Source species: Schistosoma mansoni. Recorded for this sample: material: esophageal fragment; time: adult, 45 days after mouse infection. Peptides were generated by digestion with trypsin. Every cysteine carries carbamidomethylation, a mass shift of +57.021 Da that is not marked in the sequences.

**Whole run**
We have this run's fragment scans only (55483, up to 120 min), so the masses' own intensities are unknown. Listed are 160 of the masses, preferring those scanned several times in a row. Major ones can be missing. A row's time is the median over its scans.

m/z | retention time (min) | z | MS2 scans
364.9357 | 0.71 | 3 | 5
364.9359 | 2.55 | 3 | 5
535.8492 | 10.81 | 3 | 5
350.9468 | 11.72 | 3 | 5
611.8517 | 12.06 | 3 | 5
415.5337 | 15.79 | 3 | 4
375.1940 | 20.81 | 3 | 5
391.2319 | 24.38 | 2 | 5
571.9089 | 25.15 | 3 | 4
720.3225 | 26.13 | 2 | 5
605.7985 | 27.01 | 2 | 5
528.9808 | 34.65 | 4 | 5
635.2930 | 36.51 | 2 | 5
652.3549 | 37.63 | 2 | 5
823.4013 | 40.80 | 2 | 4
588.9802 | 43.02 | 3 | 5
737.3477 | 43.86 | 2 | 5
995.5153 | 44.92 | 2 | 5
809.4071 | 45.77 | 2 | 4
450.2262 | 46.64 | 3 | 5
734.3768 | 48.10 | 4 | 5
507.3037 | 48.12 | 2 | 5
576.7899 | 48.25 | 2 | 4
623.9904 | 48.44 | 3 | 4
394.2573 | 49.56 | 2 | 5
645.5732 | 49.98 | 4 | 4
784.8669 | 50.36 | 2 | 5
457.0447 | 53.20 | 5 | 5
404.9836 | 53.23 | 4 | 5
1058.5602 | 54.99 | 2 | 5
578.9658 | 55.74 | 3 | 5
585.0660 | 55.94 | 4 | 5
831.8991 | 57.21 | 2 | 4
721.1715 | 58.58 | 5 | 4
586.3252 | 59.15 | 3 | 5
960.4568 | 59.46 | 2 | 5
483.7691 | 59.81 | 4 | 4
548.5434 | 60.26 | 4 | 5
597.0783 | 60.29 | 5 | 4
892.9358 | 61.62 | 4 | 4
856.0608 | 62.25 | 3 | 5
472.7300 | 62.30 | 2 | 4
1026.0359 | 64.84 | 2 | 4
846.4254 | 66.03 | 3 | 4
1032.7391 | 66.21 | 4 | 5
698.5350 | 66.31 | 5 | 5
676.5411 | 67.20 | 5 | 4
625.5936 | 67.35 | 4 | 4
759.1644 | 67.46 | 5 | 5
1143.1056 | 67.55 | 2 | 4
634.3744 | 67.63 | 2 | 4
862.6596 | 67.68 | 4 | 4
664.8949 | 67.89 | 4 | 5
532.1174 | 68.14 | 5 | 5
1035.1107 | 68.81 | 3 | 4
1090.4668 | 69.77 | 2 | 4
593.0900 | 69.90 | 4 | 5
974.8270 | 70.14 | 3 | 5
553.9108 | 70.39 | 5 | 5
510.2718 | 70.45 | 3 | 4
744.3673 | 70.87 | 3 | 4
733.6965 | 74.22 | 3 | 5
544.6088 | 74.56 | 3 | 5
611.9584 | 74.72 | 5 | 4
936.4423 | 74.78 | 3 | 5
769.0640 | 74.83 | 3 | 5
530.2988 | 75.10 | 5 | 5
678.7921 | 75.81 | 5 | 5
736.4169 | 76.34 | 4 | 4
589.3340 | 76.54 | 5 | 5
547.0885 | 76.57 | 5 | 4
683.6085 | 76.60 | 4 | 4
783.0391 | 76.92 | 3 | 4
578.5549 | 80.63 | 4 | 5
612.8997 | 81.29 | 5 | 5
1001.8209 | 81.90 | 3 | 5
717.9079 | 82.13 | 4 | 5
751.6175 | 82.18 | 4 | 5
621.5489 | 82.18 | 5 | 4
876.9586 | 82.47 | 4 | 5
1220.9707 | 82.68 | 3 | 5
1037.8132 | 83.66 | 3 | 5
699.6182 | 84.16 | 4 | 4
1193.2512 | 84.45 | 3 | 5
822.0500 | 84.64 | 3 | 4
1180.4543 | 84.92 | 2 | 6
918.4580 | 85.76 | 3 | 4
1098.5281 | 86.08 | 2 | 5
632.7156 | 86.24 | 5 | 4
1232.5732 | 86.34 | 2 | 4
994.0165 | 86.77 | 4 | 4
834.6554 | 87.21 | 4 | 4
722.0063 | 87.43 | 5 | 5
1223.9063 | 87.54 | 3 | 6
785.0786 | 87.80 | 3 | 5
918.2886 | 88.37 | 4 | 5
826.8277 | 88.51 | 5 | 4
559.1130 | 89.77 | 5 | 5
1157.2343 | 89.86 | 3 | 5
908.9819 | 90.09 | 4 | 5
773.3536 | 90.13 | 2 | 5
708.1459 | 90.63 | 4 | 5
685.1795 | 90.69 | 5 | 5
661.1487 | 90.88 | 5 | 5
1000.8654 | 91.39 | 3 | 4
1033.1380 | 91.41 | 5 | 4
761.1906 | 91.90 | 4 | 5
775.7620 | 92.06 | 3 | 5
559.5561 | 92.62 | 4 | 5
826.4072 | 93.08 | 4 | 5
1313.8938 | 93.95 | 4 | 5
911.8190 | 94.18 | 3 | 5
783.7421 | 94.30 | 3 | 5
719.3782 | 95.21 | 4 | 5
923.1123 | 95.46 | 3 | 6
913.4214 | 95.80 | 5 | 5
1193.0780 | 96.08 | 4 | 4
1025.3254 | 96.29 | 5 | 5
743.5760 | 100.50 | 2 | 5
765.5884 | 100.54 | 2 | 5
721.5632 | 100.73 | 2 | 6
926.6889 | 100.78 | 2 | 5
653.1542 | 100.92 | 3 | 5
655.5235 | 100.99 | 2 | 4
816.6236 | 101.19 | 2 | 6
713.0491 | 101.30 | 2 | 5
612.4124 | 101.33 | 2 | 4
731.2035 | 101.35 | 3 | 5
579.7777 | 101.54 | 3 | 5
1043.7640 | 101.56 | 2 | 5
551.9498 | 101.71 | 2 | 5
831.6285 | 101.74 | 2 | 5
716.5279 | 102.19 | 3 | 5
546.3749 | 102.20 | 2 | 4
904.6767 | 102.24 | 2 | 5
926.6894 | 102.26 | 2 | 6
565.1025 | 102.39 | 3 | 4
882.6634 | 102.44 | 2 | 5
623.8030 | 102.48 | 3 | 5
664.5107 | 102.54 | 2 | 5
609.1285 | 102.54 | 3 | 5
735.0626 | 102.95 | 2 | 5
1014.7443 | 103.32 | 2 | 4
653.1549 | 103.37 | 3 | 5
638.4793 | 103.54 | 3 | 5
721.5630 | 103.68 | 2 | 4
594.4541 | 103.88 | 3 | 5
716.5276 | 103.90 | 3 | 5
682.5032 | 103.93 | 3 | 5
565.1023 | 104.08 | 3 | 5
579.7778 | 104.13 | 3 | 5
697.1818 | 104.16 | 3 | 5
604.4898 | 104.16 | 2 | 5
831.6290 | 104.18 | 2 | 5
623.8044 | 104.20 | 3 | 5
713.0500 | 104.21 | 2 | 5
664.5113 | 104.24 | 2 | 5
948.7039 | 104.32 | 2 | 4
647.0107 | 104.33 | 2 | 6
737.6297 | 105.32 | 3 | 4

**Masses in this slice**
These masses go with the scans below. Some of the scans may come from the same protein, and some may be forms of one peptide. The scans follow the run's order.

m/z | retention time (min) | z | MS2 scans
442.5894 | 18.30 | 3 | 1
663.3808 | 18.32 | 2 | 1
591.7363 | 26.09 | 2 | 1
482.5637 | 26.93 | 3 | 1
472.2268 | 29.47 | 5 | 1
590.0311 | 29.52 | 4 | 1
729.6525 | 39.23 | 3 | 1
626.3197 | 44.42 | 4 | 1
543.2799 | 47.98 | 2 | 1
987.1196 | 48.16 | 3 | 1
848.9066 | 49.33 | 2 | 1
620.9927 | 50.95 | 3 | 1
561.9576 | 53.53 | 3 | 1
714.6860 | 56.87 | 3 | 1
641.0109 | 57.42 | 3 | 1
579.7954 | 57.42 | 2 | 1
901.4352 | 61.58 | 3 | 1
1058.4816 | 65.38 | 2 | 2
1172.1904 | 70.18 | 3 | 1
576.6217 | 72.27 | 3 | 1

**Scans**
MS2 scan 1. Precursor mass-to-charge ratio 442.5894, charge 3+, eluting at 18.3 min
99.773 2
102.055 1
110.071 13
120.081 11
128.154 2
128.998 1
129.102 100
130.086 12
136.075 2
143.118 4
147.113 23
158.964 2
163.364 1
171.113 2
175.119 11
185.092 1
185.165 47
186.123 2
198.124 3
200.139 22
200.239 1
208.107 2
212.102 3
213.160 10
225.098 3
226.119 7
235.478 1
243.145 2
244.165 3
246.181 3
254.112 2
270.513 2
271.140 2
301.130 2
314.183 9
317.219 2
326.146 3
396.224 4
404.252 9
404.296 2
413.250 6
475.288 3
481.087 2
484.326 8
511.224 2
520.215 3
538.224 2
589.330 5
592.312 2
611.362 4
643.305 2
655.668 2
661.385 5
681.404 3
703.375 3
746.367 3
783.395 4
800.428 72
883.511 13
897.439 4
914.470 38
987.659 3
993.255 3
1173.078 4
Peak assignments: y1 +K (147.113), y2 +V (246.181), y3 +A (317.219), y4 +S (404.252), y5 +A (475.288), y6 +N (589.330), y7 +N (703.375), y8 +P (800.428), y9 +N (914.470), b2 +IV (213.160), y1-H2O (129.102), y1-NH3 (130.086), y8-NH3 (783.395), y9-NH3 (897.439), a2 (185.165), VA-CO internal (143.118), VA internal (171.113), AK internal (200.139), NP internal (212.102), KN internal (243.145), AKN internal (314.183), NPN internal (326.146), VAKN internal (413.250)
Proposed peptides:
  IVAKNPNNASAVK | 99%
From: peptidylprolyl isomerase (G4VD59)

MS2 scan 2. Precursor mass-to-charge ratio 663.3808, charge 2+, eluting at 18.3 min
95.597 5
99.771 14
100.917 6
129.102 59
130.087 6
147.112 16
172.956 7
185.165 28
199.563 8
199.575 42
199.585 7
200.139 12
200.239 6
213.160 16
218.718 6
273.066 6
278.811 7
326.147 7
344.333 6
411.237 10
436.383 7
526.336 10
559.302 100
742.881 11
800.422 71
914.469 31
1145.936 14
The same neutral mass as scan 1, in a different charge state and at about the same time. Shared peaks include that scan's b2, y1, y8 and y9.
Peak assignments: y1 +K (147.112), y8 (800.422), y9 +N (914.469), b2 +IV (213.160), b5 +AKN (526.336), y1-H2O (129.102), y1-NH3 (130.087), a2 (185.165), NPN internal (326.147), AKNP internal (411.237)
Proposed peptides:
  IVAKNPNNASAVK | 90%
From: peptidylprolyl isomerase (G4VD59)

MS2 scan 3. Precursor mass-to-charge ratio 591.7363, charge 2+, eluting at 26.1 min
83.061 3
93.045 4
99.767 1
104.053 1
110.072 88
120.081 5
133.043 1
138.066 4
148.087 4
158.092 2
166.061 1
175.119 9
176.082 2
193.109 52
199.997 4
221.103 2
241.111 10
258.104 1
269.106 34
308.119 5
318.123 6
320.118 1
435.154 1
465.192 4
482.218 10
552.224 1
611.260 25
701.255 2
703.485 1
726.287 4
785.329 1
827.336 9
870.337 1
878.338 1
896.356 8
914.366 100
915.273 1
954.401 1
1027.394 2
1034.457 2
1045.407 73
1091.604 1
Peak assignments: y1 +R (175.119), y3 +FC (482.218), y4 +E (611.260), y5 +D (726.287), y6 +T (827.336), y7 +S (914.366), y8 +M (1045.407), b2 +HM (269.106), b6 (701.255), y1-NH3 (158.092), y2-NH3 (318.123), y3-NH3 (465.192), y7-H2O (896.356), y8-H2O (1027.394), a2 (241.111), MSTD internal (435.154), immonium M (104.053), immonium H (110.072), immonium F (120.081), immonium C(cam) (133.043)
Proposed peptides:
  HMSTDEFCR | 99%
From: peptidylprolyl isomerase (G4VD59)

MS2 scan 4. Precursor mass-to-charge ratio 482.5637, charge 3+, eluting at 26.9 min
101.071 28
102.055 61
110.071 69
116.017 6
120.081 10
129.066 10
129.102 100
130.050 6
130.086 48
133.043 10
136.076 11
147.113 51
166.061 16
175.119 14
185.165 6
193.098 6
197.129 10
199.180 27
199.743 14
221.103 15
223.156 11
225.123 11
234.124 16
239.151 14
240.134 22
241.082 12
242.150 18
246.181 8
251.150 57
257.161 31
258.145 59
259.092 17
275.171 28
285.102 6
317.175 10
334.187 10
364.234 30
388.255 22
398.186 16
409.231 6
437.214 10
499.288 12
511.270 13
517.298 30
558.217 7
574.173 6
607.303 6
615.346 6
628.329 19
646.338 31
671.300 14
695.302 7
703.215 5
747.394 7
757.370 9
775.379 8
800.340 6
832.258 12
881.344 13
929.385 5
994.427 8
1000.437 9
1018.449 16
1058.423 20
Peak assignments: y1 +K (147.113), y2 +Q (275.171), y3 +I (388.255), y4 +E (517.298), y5 +E (646.338), y6 +E (775.379), b3 +LLH (364.234), b4 +M[Oxidation] (511.270), b5 +C (671.300), b6 +E (800.340), b7 +E (929.385), b8 +E (1058.423), y1-H2O (129.102), y1-NH3 (130.086), y2-H2O (257.161), y2-NH3 (258.145), y4-H2O (499.288), y5-H2O (628.329), y6-H2O (757.370), y8-CH4SO (1018.449), b5-CH4SO (607.303), b8-CH4SO (994.427), a2 (199.180), LH-CO internal (223.156), EE-H2O internal (241.082), IQ internal (242.150), LH internal (251.150), EE internal (259.092), HM[Oxidation] internal (285.102), LHM[Oxidation] internal (398.186), LHM[Oxidation]C internal (558.217), HM[Oxidation]CE internal (574.173), immonium Q (101.071), immonium E (102.055), immonium H (110.071), immonium C(cam) (133.043)
Proposed peptides:
  LLHM[Oxidation]CEEEIQK | 85%
  LHLM[Oxidation]CEEEIQK | 10%
Two adjacent residues could be the other way round.
From: peptidylprolyl isomerase (G4VD59)

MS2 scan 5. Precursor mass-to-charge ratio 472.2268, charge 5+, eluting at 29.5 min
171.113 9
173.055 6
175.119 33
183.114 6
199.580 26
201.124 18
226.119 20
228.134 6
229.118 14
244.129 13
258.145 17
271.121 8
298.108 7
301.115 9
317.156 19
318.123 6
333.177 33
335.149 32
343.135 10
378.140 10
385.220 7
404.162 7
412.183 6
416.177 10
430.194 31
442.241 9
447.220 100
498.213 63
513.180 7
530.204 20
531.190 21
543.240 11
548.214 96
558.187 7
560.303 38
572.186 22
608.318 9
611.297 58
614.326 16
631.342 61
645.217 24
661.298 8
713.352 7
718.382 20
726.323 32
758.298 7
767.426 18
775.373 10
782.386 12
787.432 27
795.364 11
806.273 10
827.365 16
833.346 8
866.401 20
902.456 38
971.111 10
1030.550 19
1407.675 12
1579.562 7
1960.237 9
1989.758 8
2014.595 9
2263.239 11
Peak assignments: y3 +GEK (333.177), y4 +N (447.220), y5 +L (560.303), y6 +A (631.342), y8 +GV (787.432), y9 +D (902.456), y10 +K (1030.550), y13 2+ +EEH (713.352), b3 +CKD (404.162), b5 +SG (548.214), b6 +L (661.298), b8 +DG (833.346), b15 3+ (543.240), y2-H2O (258.145), y4-NH3 (430.194), y13-H2O (1407.675), y15-H2O 2+ (782.386), b2-H2O (271.121), b5-H2O (530.204), b5-NH3 (531.190), GL internal (171.113), DG internal (173.055), LD-CO internal (201.124), LN internal (228.134), LD internal (229.118), KD internal (244.129), NGE internal (301.115)
Proposed peptides:
  CKDSGLDGVEEHKDGVALNGEK | 99%
From: peptidylprolyl isomerase (G4VD59)

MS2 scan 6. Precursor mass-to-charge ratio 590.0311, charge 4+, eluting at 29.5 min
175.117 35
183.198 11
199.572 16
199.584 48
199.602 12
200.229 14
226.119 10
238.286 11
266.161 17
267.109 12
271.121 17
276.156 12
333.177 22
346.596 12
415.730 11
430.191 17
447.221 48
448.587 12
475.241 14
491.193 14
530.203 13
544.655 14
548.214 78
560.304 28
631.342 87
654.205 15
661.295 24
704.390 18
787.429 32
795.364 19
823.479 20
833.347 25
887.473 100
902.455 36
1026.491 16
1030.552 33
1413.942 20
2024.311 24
The same neutral mass as scan 5, in a different charge state and at about the same time. Shared peaks include that scan's b8, y3, y4, y5, y6, y8, y9 and y10.
Peak assignments: y2 +EK (276.156), y3 +G (333.177), y4 +N (447.221), y5 +L (560.304), y6 +A (631.342), y8 +GV (787.429), y9 +D (902.455), y10 +K (1030.552), b4 (491.193), b5 +G (548.214), b6 +L (661.295), b8 +DG (833.347), y4-NH3 (430.191), b2-H2O (271.121), b5-H2O (530.203), HK internal (266.161), EH internal (267.109)
Proposed peptides:
  CKDSGLDGVEEHKDGVALNGEK | 99%
From: peptidylprolyl isomerase (G4VD59)

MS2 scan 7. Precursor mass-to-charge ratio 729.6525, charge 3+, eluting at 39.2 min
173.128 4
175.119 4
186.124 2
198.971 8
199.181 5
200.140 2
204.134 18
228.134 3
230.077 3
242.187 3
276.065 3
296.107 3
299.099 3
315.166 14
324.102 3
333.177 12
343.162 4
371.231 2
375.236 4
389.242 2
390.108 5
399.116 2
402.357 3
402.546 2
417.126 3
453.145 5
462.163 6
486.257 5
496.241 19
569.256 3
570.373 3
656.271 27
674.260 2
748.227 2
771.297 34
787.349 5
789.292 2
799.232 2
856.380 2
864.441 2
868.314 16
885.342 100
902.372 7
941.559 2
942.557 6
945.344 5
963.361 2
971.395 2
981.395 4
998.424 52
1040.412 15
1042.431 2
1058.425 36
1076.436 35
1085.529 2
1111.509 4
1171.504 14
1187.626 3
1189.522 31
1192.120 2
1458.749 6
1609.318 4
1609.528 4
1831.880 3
Peak assignments: y2 +GK (204.134), y3 +E (333.177), y4 +Y (496.241), y5 +C (656.271), y6 +D (771.297), y7 +N (885.342), y8 +L (998.424), y9 +L (1111.509), b2 +IK (242.187), b3 +E (371.231), b4 +D (486.257), b7 +EGD (787.349), b8 +D (902.372), b10 +SS (1076.436), b11 +L (1189.522), y2-H2O (186.124), y3-H2O (315.166), y7-NH3 (868.314), y8-NH3 (981.395), b9-H2O (971.395), b10-H2O (1058.425), b11-H2O (1171.504), LN-CO internal (200.140), LN internal (228.134), ND internal (230.077), DC internal (276.065), CY-CO internal (296.107), CY internal (324.102), LND internal (343.162), NDC internal (390.108), DEGD internal (417.126), CYE internal (453.145)
Proposed peptides:
  IKEDEGDDSSLLNDCYEGK | 99%
From: C2H2-type domain-containing protein (A0A5K4F108)

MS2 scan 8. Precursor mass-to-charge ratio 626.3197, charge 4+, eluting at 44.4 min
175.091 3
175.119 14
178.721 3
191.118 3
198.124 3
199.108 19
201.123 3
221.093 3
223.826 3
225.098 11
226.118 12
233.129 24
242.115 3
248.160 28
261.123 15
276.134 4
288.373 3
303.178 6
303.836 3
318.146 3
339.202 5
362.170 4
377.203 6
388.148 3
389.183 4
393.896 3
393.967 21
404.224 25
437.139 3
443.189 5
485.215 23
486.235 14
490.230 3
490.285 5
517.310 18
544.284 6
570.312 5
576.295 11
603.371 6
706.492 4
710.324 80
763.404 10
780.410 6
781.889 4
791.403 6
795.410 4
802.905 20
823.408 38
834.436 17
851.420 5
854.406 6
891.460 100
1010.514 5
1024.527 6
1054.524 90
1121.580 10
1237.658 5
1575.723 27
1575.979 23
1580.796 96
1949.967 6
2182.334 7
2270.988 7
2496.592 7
Peak assignments: y1 +R (175.119), y2 +Q (303.178), y5 +PGS (544.284), y15 (1580.796), b2 +SH (225.098), b4 +PY (485.215), b6 +PQ (710.324), b7 +I (823.408), y7-NH3 (780.410), y9-NH3 (1024.527), y10-NH3 (1121.580), y15-H2O 2+ (781.889), a7 (795.410), PGS internal (242.115), PQI internal (339.202), YPQ internal (389.183), PGSSN internal (443.189), PYPQ internal (486.235)
Proposed peptides:
  SHPYPQIVPGSSNPPFPRPGSQR | 90%
From: C2H2-type domain-containing protein (A0A5K4F108)

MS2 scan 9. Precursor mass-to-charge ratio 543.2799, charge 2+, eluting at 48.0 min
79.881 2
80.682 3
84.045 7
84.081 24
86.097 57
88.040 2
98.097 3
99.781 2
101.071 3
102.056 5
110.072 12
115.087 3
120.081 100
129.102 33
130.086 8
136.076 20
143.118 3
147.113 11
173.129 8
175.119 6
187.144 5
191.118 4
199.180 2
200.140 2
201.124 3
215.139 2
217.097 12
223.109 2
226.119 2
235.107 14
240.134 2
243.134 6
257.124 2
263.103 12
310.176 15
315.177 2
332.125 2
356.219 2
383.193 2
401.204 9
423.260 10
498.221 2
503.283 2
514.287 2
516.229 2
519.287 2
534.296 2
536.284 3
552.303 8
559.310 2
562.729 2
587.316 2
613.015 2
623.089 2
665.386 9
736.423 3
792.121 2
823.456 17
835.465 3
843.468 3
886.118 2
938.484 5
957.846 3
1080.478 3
Peak assignments: y1 +K (147.113), y2 +Y (310.176), y3 +L (423.260), y4 +E (552.303), y5 +I (665.386), y6 +A (736.423), y7 +S (823.456), y8 +D (938.484), b2 +FD (263.103), y1-H2O (129.102), y1-NH3 (130.086), y4-H2O (534.296), b3-H2O (332.125), a2 (235.107), IE-CO internal (215.139), IE internal (243.134), IEL internal (356.219), SAIE internal (401.204), immonium E-H2O (84.045), immonium K-NH3 (84.081), immonium L/I (86.097), immonium D (88.040), immonium E (102.056), immonium F (120.081), immonium Y (136.076)
Proposed peptides:
  FDSAIELYK | 99%
From: peptidylprolyl isomerase (G4VD59)

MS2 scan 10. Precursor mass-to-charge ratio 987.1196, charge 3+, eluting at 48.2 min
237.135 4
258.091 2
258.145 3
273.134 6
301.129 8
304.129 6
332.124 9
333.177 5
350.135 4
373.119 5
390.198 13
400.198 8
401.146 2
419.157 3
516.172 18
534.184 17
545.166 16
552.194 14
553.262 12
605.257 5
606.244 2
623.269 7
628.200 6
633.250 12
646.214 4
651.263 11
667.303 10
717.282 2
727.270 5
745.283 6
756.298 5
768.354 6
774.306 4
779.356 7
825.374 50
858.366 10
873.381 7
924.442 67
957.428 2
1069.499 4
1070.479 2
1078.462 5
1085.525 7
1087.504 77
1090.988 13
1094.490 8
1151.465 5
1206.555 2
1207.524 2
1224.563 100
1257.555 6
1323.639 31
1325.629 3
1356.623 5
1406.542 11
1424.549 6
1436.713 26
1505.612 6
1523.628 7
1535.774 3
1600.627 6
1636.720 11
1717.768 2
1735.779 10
Peak assignments: y3 +GEK (333.177), y4 +G (390.198), y5 +Y (553.262), y6 +N (667.303), y7 +T (768.354), y8 +G (825.374), y9 +V (924.442), y10 +Y (1087.504), y11 +H (1224.563), y12 +V (1323.639), y13 +I (1436.713), y14 +V (1535.774), y20 2+ (1090.988), b3 +EGY (350.135), b5 +SD (552.194), b6 +V (651.263), b7 +K (779.356), b10 +PCD (1151.465), b13 +GDT (1424.549), b14 +V (1523.628), b15 +I (1636.720), b16 +V (1735.779), y2-H2O (258.145), y10-H2O (1069.499), y10-NH3 (1070.479), y11-H2O (1206.555), y11-NH3 (1207.524), b3-H2O (332.124), b4-H2O (419.157), b5-H2O (534.184), b6-H2O (633.250), b13-H2O (1406.542), b14-H2O (1505.612), b16-H2O (1717.768), a6 (623.269), VH internal (237.135), PC internal (258.091), HY-CO internal (273.134), HY internal (301.129), PCD internal (373.119), VHY internal (400.198), PCDGD internal (545.166), PCDGDT internal (646.214)
Proposed peptides:
  EGYSDVKPCDGDTVIVHYVGTNYGGEK | 99%
From: peptidylprolyl isomerase (G4VD59)

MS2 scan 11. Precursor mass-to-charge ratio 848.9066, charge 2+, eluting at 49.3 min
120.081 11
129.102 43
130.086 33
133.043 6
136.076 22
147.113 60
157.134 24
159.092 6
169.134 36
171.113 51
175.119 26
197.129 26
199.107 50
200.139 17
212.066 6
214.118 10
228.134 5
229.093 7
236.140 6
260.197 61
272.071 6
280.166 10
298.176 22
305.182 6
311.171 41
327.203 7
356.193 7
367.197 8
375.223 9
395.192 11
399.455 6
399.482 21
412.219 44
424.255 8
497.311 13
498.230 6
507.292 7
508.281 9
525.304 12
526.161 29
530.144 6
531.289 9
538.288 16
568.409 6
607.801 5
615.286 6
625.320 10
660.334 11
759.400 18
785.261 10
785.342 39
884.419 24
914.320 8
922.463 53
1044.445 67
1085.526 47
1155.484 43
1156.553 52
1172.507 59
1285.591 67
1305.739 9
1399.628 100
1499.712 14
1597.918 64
Peak assignments: y1 +K (147.113), y2 +I (260.197), y3 +D (375.223), y4 +Y (538.288), y5 +S (625.320), y7 +VC (884.419), y8 +C (1044.445), y9 +Q (1172.507), y10 +L (1285.591), y11 +N (1399.628), b2 +TP (199.107), b3 +V (298.176), b4 +N (412.219), b5 +L (525.304), y1-H2O (129.102), y1-NH3 (130.086), y9-NH3 (1155.484), b3-H2O (280.166), b4-NH3 (395.192), b5-H2O (507.292), b5-NH3 (508.281), a2 (171.113), a5 (497.311), PV-CO internal (169.134), PV internal (197.129), NL-CO internal (200.139), VN internal (214.118), NL internal (228.134), PVN internal (311.171), VNL internal (327.203), NLQ internal (356.193), PVNL internal (424.255), CSYD internal (526.161), immonium C(cam) (133.043), immonium Y (136.076)
Proposed peptides:
  TPVNLQCVCSYDIK | 99%
From: C2H2-type domain-containing protein (A0A5K4F108)

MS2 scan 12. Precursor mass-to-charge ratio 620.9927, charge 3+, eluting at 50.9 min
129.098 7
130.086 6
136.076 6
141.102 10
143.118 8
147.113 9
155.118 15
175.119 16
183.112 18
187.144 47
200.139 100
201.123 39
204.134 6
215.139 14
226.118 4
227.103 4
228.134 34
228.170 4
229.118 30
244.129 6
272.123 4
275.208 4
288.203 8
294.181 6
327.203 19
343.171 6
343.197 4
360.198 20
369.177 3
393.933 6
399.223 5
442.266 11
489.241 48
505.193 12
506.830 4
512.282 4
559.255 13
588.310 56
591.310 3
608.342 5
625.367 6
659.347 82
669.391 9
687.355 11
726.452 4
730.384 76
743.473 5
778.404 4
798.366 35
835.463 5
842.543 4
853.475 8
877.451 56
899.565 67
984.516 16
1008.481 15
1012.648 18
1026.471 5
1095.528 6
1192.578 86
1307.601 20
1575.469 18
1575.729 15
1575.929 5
Peak assignments: y1 +R (175.119), y3 +NA (360.198), y4 +E (489.241), y5 +V (588.310), y6 +A (659.347), y7 +A (730.384), y8 +F (877.451), y10 +SM (1095.528), y11 +P (1192.578), y12 +D (1307.601), b2 +NI (228.134), b3 +V (327.203), b6 +VKD (669.391), b8 +PS (853.475), b9 +M (984.516), y3-NH3 (343.171), b8-H2O (835.463), a2 (200.139), VE-CO internal (201.123), VK internal (228.170), VE internal (229.118), KD internal (244.129), VKD internal (343.197), VVKD internal (442.266)
Proposed peptides:
  NIVVKDPSMFAAVENAR | 99%
From: C2H2-type domain-containing protein (A0A5K4F108)

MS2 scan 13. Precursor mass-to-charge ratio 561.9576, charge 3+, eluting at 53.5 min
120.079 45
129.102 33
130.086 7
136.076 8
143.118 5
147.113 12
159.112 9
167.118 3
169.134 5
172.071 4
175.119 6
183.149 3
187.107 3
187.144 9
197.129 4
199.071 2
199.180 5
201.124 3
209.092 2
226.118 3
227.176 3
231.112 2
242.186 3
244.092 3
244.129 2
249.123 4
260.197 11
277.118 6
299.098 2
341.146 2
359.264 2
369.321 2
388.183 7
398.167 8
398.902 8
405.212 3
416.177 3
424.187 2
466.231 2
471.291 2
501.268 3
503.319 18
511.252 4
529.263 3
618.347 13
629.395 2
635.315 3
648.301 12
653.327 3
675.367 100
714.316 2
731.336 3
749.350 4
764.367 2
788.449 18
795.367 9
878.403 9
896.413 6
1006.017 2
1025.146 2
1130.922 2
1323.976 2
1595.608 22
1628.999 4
Peak assignments: y1 +K (147.113), y2 +I (260.197), y3 +V (359.264), y5 +GS (503.319), y6 +N[Deamidated] (618.347), y7 +G (675.367), y8 +I (788.449), b2 +NE (244.092), b5 +KFE (648.301), b6 +F (795.367), b7 +T (896.413), y1-H2O (129.102), y1-NH3 (130.086), y2-H2O (242.186), b7-H2O (878.403), SV-CO internal (159.112), SV internal (187.107), GSV-H2O internal (226.118), FT-H2O internal (231.112), GSV internal (244.129), FT internal (249.123), FE internal (277.118), EKF internal (405.212), FEF internal (424.187), immonium F (120.079)
Proposed peptides:
  NEKFEFTIGN[Deamidated]GSVIK | 99%
From: peptidylprolyl isomerase (G4VD59)

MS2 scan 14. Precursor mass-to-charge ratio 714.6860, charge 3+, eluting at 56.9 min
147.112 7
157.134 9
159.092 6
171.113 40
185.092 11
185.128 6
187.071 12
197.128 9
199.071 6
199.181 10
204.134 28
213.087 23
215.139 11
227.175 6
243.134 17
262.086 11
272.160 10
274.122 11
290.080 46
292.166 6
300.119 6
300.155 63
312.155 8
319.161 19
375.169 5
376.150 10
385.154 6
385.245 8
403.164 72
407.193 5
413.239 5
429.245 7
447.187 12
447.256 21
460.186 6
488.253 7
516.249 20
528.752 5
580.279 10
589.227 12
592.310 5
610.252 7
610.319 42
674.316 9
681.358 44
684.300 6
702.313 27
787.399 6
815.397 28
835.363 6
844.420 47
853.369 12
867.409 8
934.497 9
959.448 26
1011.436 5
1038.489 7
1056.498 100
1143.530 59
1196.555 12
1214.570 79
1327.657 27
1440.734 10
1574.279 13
Peak assignments: y1 +K (147.112), y2 +G (204.134), y3 +D (319.161), y4 +K (447.256), y5 +Y (610.319), y6 +A (681.358), y7 +Y (844.420), y8 +D (959.448), y9 +P (1056.498), y9 2+ (528.752), y10 +S (1143.530), y11 +A (1214.570), y12 +I (1327.657), y13 +L (1440.734), b2 +LG (171.113), b3 +E (300.155), b4 +I (413.239), b6 +CE (702.313), b7 +L (815.397), y4-H2O (429.245), y5-H2O (592.310), y9-H2O (1038.489), y11-H2O (1196.555), b6-H2O (684.300), a3 (272.160), a4 (385.245), a6 (674.316), a7 (787.399), IA-CO internal (157.134), SP internal (185.092), IA internal (185.128), GE internal (187.071), LI-CO internal (199.181), PD internal (213.087), EI-CO internal (215.139), LI internal (227.175), EI internal (243.134), CE-CO internal (262.086), IC internal (274.122), CE internal (290.080), YK internal (292.166), SPD internal (300.119), PDY internal (376.150), EIC-H2O internal (385.154), EIC internal (403.164), YKD internal (407.193), PDYA internal (447.187), GEIC internal (460.186), ICEL internal (516.249), PDYAY internal (610.252)
Proposed peptides:
  LGEICELIASPDYAYKDGK | 99%
From: peptidylprolyl isomerase (G4VD59)

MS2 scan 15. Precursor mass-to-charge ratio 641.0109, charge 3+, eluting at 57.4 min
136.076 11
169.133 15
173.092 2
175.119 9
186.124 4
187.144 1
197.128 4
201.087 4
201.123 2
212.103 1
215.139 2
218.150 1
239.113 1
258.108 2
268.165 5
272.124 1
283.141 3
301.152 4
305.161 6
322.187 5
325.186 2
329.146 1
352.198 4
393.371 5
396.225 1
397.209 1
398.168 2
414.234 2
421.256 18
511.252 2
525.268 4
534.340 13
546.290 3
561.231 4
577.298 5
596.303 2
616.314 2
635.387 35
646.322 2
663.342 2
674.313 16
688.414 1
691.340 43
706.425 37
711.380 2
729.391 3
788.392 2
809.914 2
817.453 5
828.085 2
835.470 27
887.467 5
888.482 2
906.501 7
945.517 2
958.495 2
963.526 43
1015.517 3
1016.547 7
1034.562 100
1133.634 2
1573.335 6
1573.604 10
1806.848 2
Peak assignments: y1 +R (175.119), y2 +F (322.187), y3 +V (421.256), y4 +I (534.340), y5 +T (635.387), y6 +A (706.425), y7 +E (835.470), y8 +A (906.501), y9 +G (963.526), y10 +A (1034.562), y11 +V (1133.634), b2 +GK (186.124), b3 +D (301.152), b4 +I (414.234), b5 +Y (577.298), b6 +N (691.340), b7 +P (788.392), b8 +V (887.467), b9 +A (958.495), b10 +G (1015.517), y2-NH3 (305.161), y6-H2O (688.414), y7-H2O (817.453), y9-H2O (945.517), y10-H2O (1016.547), b3-H2O (283.141), b4-H2O (396.225), b4-NH3 (397.209), b6-NH3 (674.313), a6 (663.342), PV-CO internal (169.133), AT internal (173.092), TI-CO internal (187.144), PV internal (197.128), AE internal (201.087), NP internal (212.103), TI internal (215.139), GAE internal (258.108), PVA internal (268.165), AEA internal (272.124), PVAG internal (325.186), AGAE internal (329.146), PVAGAE internal (525.268), immonium Y (136.076)
Proposed peptides:
  GKDIYNPVAGAEATIVFR | 99%
From: peptidylprolyl isomerase (G4VD59)

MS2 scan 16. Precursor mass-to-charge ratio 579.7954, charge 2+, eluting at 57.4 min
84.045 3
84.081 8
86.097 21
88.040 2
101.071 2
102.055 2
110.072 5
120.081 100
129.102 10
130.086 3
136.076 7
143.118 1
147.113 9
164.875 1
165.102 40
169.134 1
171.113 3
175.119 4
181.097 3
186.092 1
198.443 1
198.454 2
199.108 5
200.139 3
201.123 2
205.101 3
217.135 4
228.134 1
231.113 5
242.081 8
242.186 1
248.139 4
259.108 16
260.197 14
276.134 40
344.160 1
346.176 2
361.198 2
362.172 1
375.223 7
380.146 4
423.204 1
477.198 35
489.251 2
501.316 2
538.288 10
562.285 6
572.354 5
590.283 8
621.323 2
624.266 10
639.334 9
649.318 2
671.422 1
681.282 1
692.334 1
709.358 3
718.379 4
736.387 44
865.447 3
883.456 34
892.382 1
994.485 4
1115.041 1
Peak assignments: y1 +K (147.113), y2 +L (260.197), y3 +D (375.223), y4 +Y (538.288), y5 +T (639.334), y6 +P (736.387), y7 +F (883.456), b2 +FQ (276.134), b3 +F (423.204), y1-H2O (129.102), y1-NH3 (130.086), y2-H2O (242.186), y5-H2O (621.323), y6-H2O (718.379), y7-H2O (865.447), b2-NH3 (259.108), a2 (248.139), PT-CO internal (171.113), PT-H2O internal (181.097), PT internal (199.108), PTY-H2O internal (344.160), FPT internal (346.176), PTY internal (362.172), TYD internal (380.146), PTYD internal (477.198), PTYDL internal (590.283), immonium Q-NH3 (84.045), immonium K-NH3 (84.081), immonium L/I (86.097), immonium D (88.040), immonium Q (101.071), immonium F (120.081), immonium Y (136.076)
Proposed peptides:
  FQFPTYDLK | 99%
From: C2H2-type domain-containing protein (A0A5K4F108)

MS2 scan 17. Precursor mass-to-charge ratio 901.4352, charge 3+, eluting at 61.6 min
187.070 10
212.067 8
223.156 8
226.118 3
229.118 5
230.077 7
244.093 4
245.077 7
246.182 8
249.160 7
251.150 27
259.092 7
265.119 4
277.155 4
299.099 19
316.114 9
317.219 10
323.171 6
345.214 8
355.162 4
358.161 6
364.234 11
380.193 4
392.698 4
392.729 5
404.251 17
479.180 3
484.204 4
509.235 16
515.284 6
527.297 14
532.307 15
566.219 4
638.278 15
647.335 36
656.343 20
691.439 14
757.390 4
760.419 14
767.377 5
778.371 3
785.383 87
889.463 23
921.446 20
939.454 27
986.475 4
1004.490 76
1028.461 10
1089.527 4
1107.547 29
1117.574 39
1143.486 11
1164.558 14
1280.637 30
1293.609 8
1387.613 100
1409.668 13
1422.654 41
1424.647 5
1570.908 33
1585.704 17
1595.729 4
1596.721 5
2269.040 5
Peak assignments: y2 +VK (246.182), y3 +A (317.219), y4 +S (404.251), y5 +Q (532.307), y6 +D (647.335), y7 +L (760.419), y8 +E (889.463), y9 +D (1004.490), y10 +I (1117.574), y11 +Y (1280.637), y12 +E (1409.668), y14 +GE (1595.729), b2 +HL (251.150), b3 +L (364.234), b4 +Y (527.297), b5 +E (656.343), b6 +E (785.383), b8 +PG (939.454), b10 +PA (1107.547), b11 +G (1164.558), b12 +E (1293.609), b13 +E (1422.654), b14 +Y (1585.704), y5-NH3 (515.284), y9-H2O (986.475), b6-H2O (767.377), b8-H2O (921.446), b10-H2O (1089.527), a2 (223.156), a6 (757.390), GE internal (187.070), GPA internal (226.118), ID internal (229.118), DQ internal (244.093), DE internal (245.077), LY-CO internal (249.160), EE internal (259.092), LY internal (277.155), GEE internal (316.114), PGPA internal (323.171), PAGE internal (355.162), IDE internal (358.161), PGPAG internal (380.193), GEEY internal (479.180), PAGEE internal (484.204), PGPAGE internal (509.235), y14 M+1 (1596.721)
Proposed peptides:
  HLLYEEPGPAGEEYIDELDQSAVK | 99%
From: C2H2-type domain-containing protein (A0A5K4F108)

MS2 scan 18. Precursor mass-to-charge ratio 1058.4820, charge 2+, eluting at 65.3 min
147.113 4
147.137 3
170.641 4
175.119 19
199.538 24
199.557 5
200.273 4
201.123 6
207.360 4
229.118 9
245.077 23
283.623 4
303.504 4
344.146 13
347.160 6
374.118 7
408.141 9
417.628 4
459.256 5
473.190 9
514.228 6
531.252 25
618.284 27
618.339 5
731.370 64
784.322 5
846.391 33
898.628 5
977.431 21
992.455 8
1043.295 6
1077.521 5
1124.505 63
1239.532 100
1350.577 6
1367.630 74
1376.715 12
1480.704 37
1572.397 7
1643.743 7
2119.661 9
Peak assignments: y1 +R (175.119), y5 (531.252), y6 +S (618.284), y7 +L (731.370), y8 +D (846.391), y9 +M (977.431), y10 +F (1124.505), y11 +D (1239.532), y12 +K (1367.630), y13 +L (1480.704), b2 +VE (229.118), b3 +D (344.146), b4 +E (473.190), b8 (992.455), y5-NH3 (514.228), a2 (201.123), ED internal (245.077), EDE internal (374.118), DEY internal (408.141)
Proposed peptides:
  VEDEYLKDFMDLSPSGDR | 99%
From: peptidylprolyl isomerase (G4VD59)

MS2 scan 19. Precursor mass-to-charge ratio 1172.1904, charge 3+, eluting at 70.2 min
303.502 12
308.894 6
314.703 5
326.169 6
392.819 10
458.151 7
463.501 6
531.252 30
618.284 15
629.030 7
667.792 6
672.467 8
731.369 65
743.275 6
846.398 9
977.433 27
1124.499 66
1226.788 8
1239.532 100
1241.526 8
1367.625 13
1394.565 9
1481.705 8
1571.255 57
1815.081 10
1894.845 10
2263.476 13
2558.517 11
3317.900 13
Compared with scan 18, this peptide measures about 1398.60 Da heavier. Recurring here: scan 18's y5, y6, y7, y8, y9, y10, y11 and y12.
Peak assignments: y5 (531.252), y6 +S (618.284), y7 +L (731.369), y8 +D (846.398), y9 +M (977.433), y10 +F (1124.499), y11 +D (1239.532), y12 +K (1367.625), b4 (458.151)
Proposed peptides:
  [Acetyl]-ADNDGQESGAQQRVEDEYLKDFMDLSPSGDR | 90%
From: peptidylprolyl isomerase (G4VD59)

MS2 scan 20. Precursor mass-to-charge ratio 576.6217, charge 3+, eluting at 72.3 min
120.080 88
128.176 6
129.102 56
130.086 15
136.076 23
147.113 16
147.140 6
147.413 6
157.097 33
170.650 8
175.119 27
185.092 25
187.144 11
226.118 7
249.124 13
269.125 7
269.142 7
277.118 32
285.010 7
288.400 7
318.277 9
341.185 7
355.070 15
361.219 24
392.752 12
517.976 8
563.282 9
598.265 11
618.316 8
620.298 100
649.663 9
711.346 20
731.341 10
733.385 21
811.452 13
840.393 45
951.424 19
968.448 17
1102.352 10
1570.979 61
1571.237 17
Peak assignments: y1 +R (175.119), y3 +VS (361.219), y5 +SD (563.282), y6 +G (620.298), y7 +L (733.385), b2 +FE (277.118), b5 +VEL (618.316), a2 (249.124), immonium F (120.080)
Proposed peptides:
  FEVELFETLGSDVSR | 99%
From: peptidylprolyl isomerase (G4VD59)

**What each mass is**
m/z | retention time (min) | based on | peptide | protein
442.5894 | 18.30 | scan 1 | IVAKNPNNASAVK | peptidylprolyl isomerase (G4VD59)
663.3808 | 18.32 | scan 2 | IVAKNPNNASAVK | peptidylprolyl isomerase (G4VD59)
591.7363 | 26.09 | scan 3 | HMSTDEFCR | peptidylprolyl isomerase (G4VD59)
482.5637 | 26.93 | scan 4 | LLHM[Oxidation]CEEEIQK | peptidylprolyl isomerase (G4VD59)
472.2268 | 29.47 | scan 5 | CKDSGLDGVEEHKDGVALNGEK | peptidylprolyl isomerase (G4VD59)
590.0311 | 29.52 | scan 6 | CKDSGLDGVEEHKDGVALNGEK | peptidylprolyl isomerase (G4VD59)
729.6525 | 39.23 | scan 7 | IKEDEGDDSSLLNDCYEGK | C2H2-type domain-containing protein (A0A5K4F108)
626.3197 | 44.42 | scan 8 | SHPYPQIVPGSSNPPFPRPGSQR | C2H2-type domain-containing protein (A0A5K4F108)
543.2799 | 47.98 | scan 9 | FDSAIELYK | peptidylprolyl isomerase (G4VD59)
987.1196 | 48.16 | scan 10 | EGYSDVKPCDGDTVIVHYVGTNYGGEK | peptidylprolyl isomerase (G4VD59)
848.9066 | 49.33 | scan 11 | TPVNLQCVCSYDIK | C2H2-type domain-containing protein (A0A5K4F108)
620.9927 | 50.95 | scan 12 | NIVVKDPSMFAAVENAR | C2H2-type domain-containing protein (A0A5K4F108)
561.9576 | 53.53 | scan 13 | NEKFEFTIGN[Deamidated]GSVIK | peptidylprolyl isomerase (G4VD59)
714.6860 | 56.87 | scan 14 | LGEICELIASPDYAYKDGK | peptidylprolyl isomerase (G4VD59)
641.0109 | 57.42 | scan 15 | GKDIYNPVAGAEATIVFR | peptidylprolyl isomerase (G4VD59)
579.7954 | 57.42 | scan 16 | FQFPTYDLK | C2H2-type domain-containing protein (A0A5K4F108)
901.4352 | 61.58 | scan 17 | HLLYEEPGPAGEEYIDELDQSAVK | C2H2-type domain-containing protein (A0A5K4F108)
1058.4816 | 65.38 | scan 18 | VEDEYLKDFMDLSPSGDR | peptidylprolyl isomerase (G4VD59)
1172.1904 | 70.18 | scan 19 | [Acetyl]-ADNDGQESGAQQRVEDEYLKDFMDLSPSGDR | peptidylprolyl isomerase (G4VD59)
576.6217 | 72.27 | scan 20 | FEVELFETLGSDVSR | peptidylprolyl isomerase (G4VD59)

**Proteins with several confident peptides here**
- Scans 1, 2, 3, 4, 5, 6, 9, 10, 13, 14, 15, 18, 19 and 20: 12 peptides of peptidylprolyl isomerase (G4VD59). These scans cover residues 2-32, 41-67, 79-93, 104-122, 126-140, 154-171, 203-211, 274-282, 367-390 and 406-427 of its 430 residues.
- Scans 7, 8, 11, 12, 16 and 17: 6 peptides of C2H2-type domain-containing protein (A0A5K4F108). These scans cover residues 35-57, 365-373, 529-547, 670-693, 770-783 and 799-815 of its 926 residues.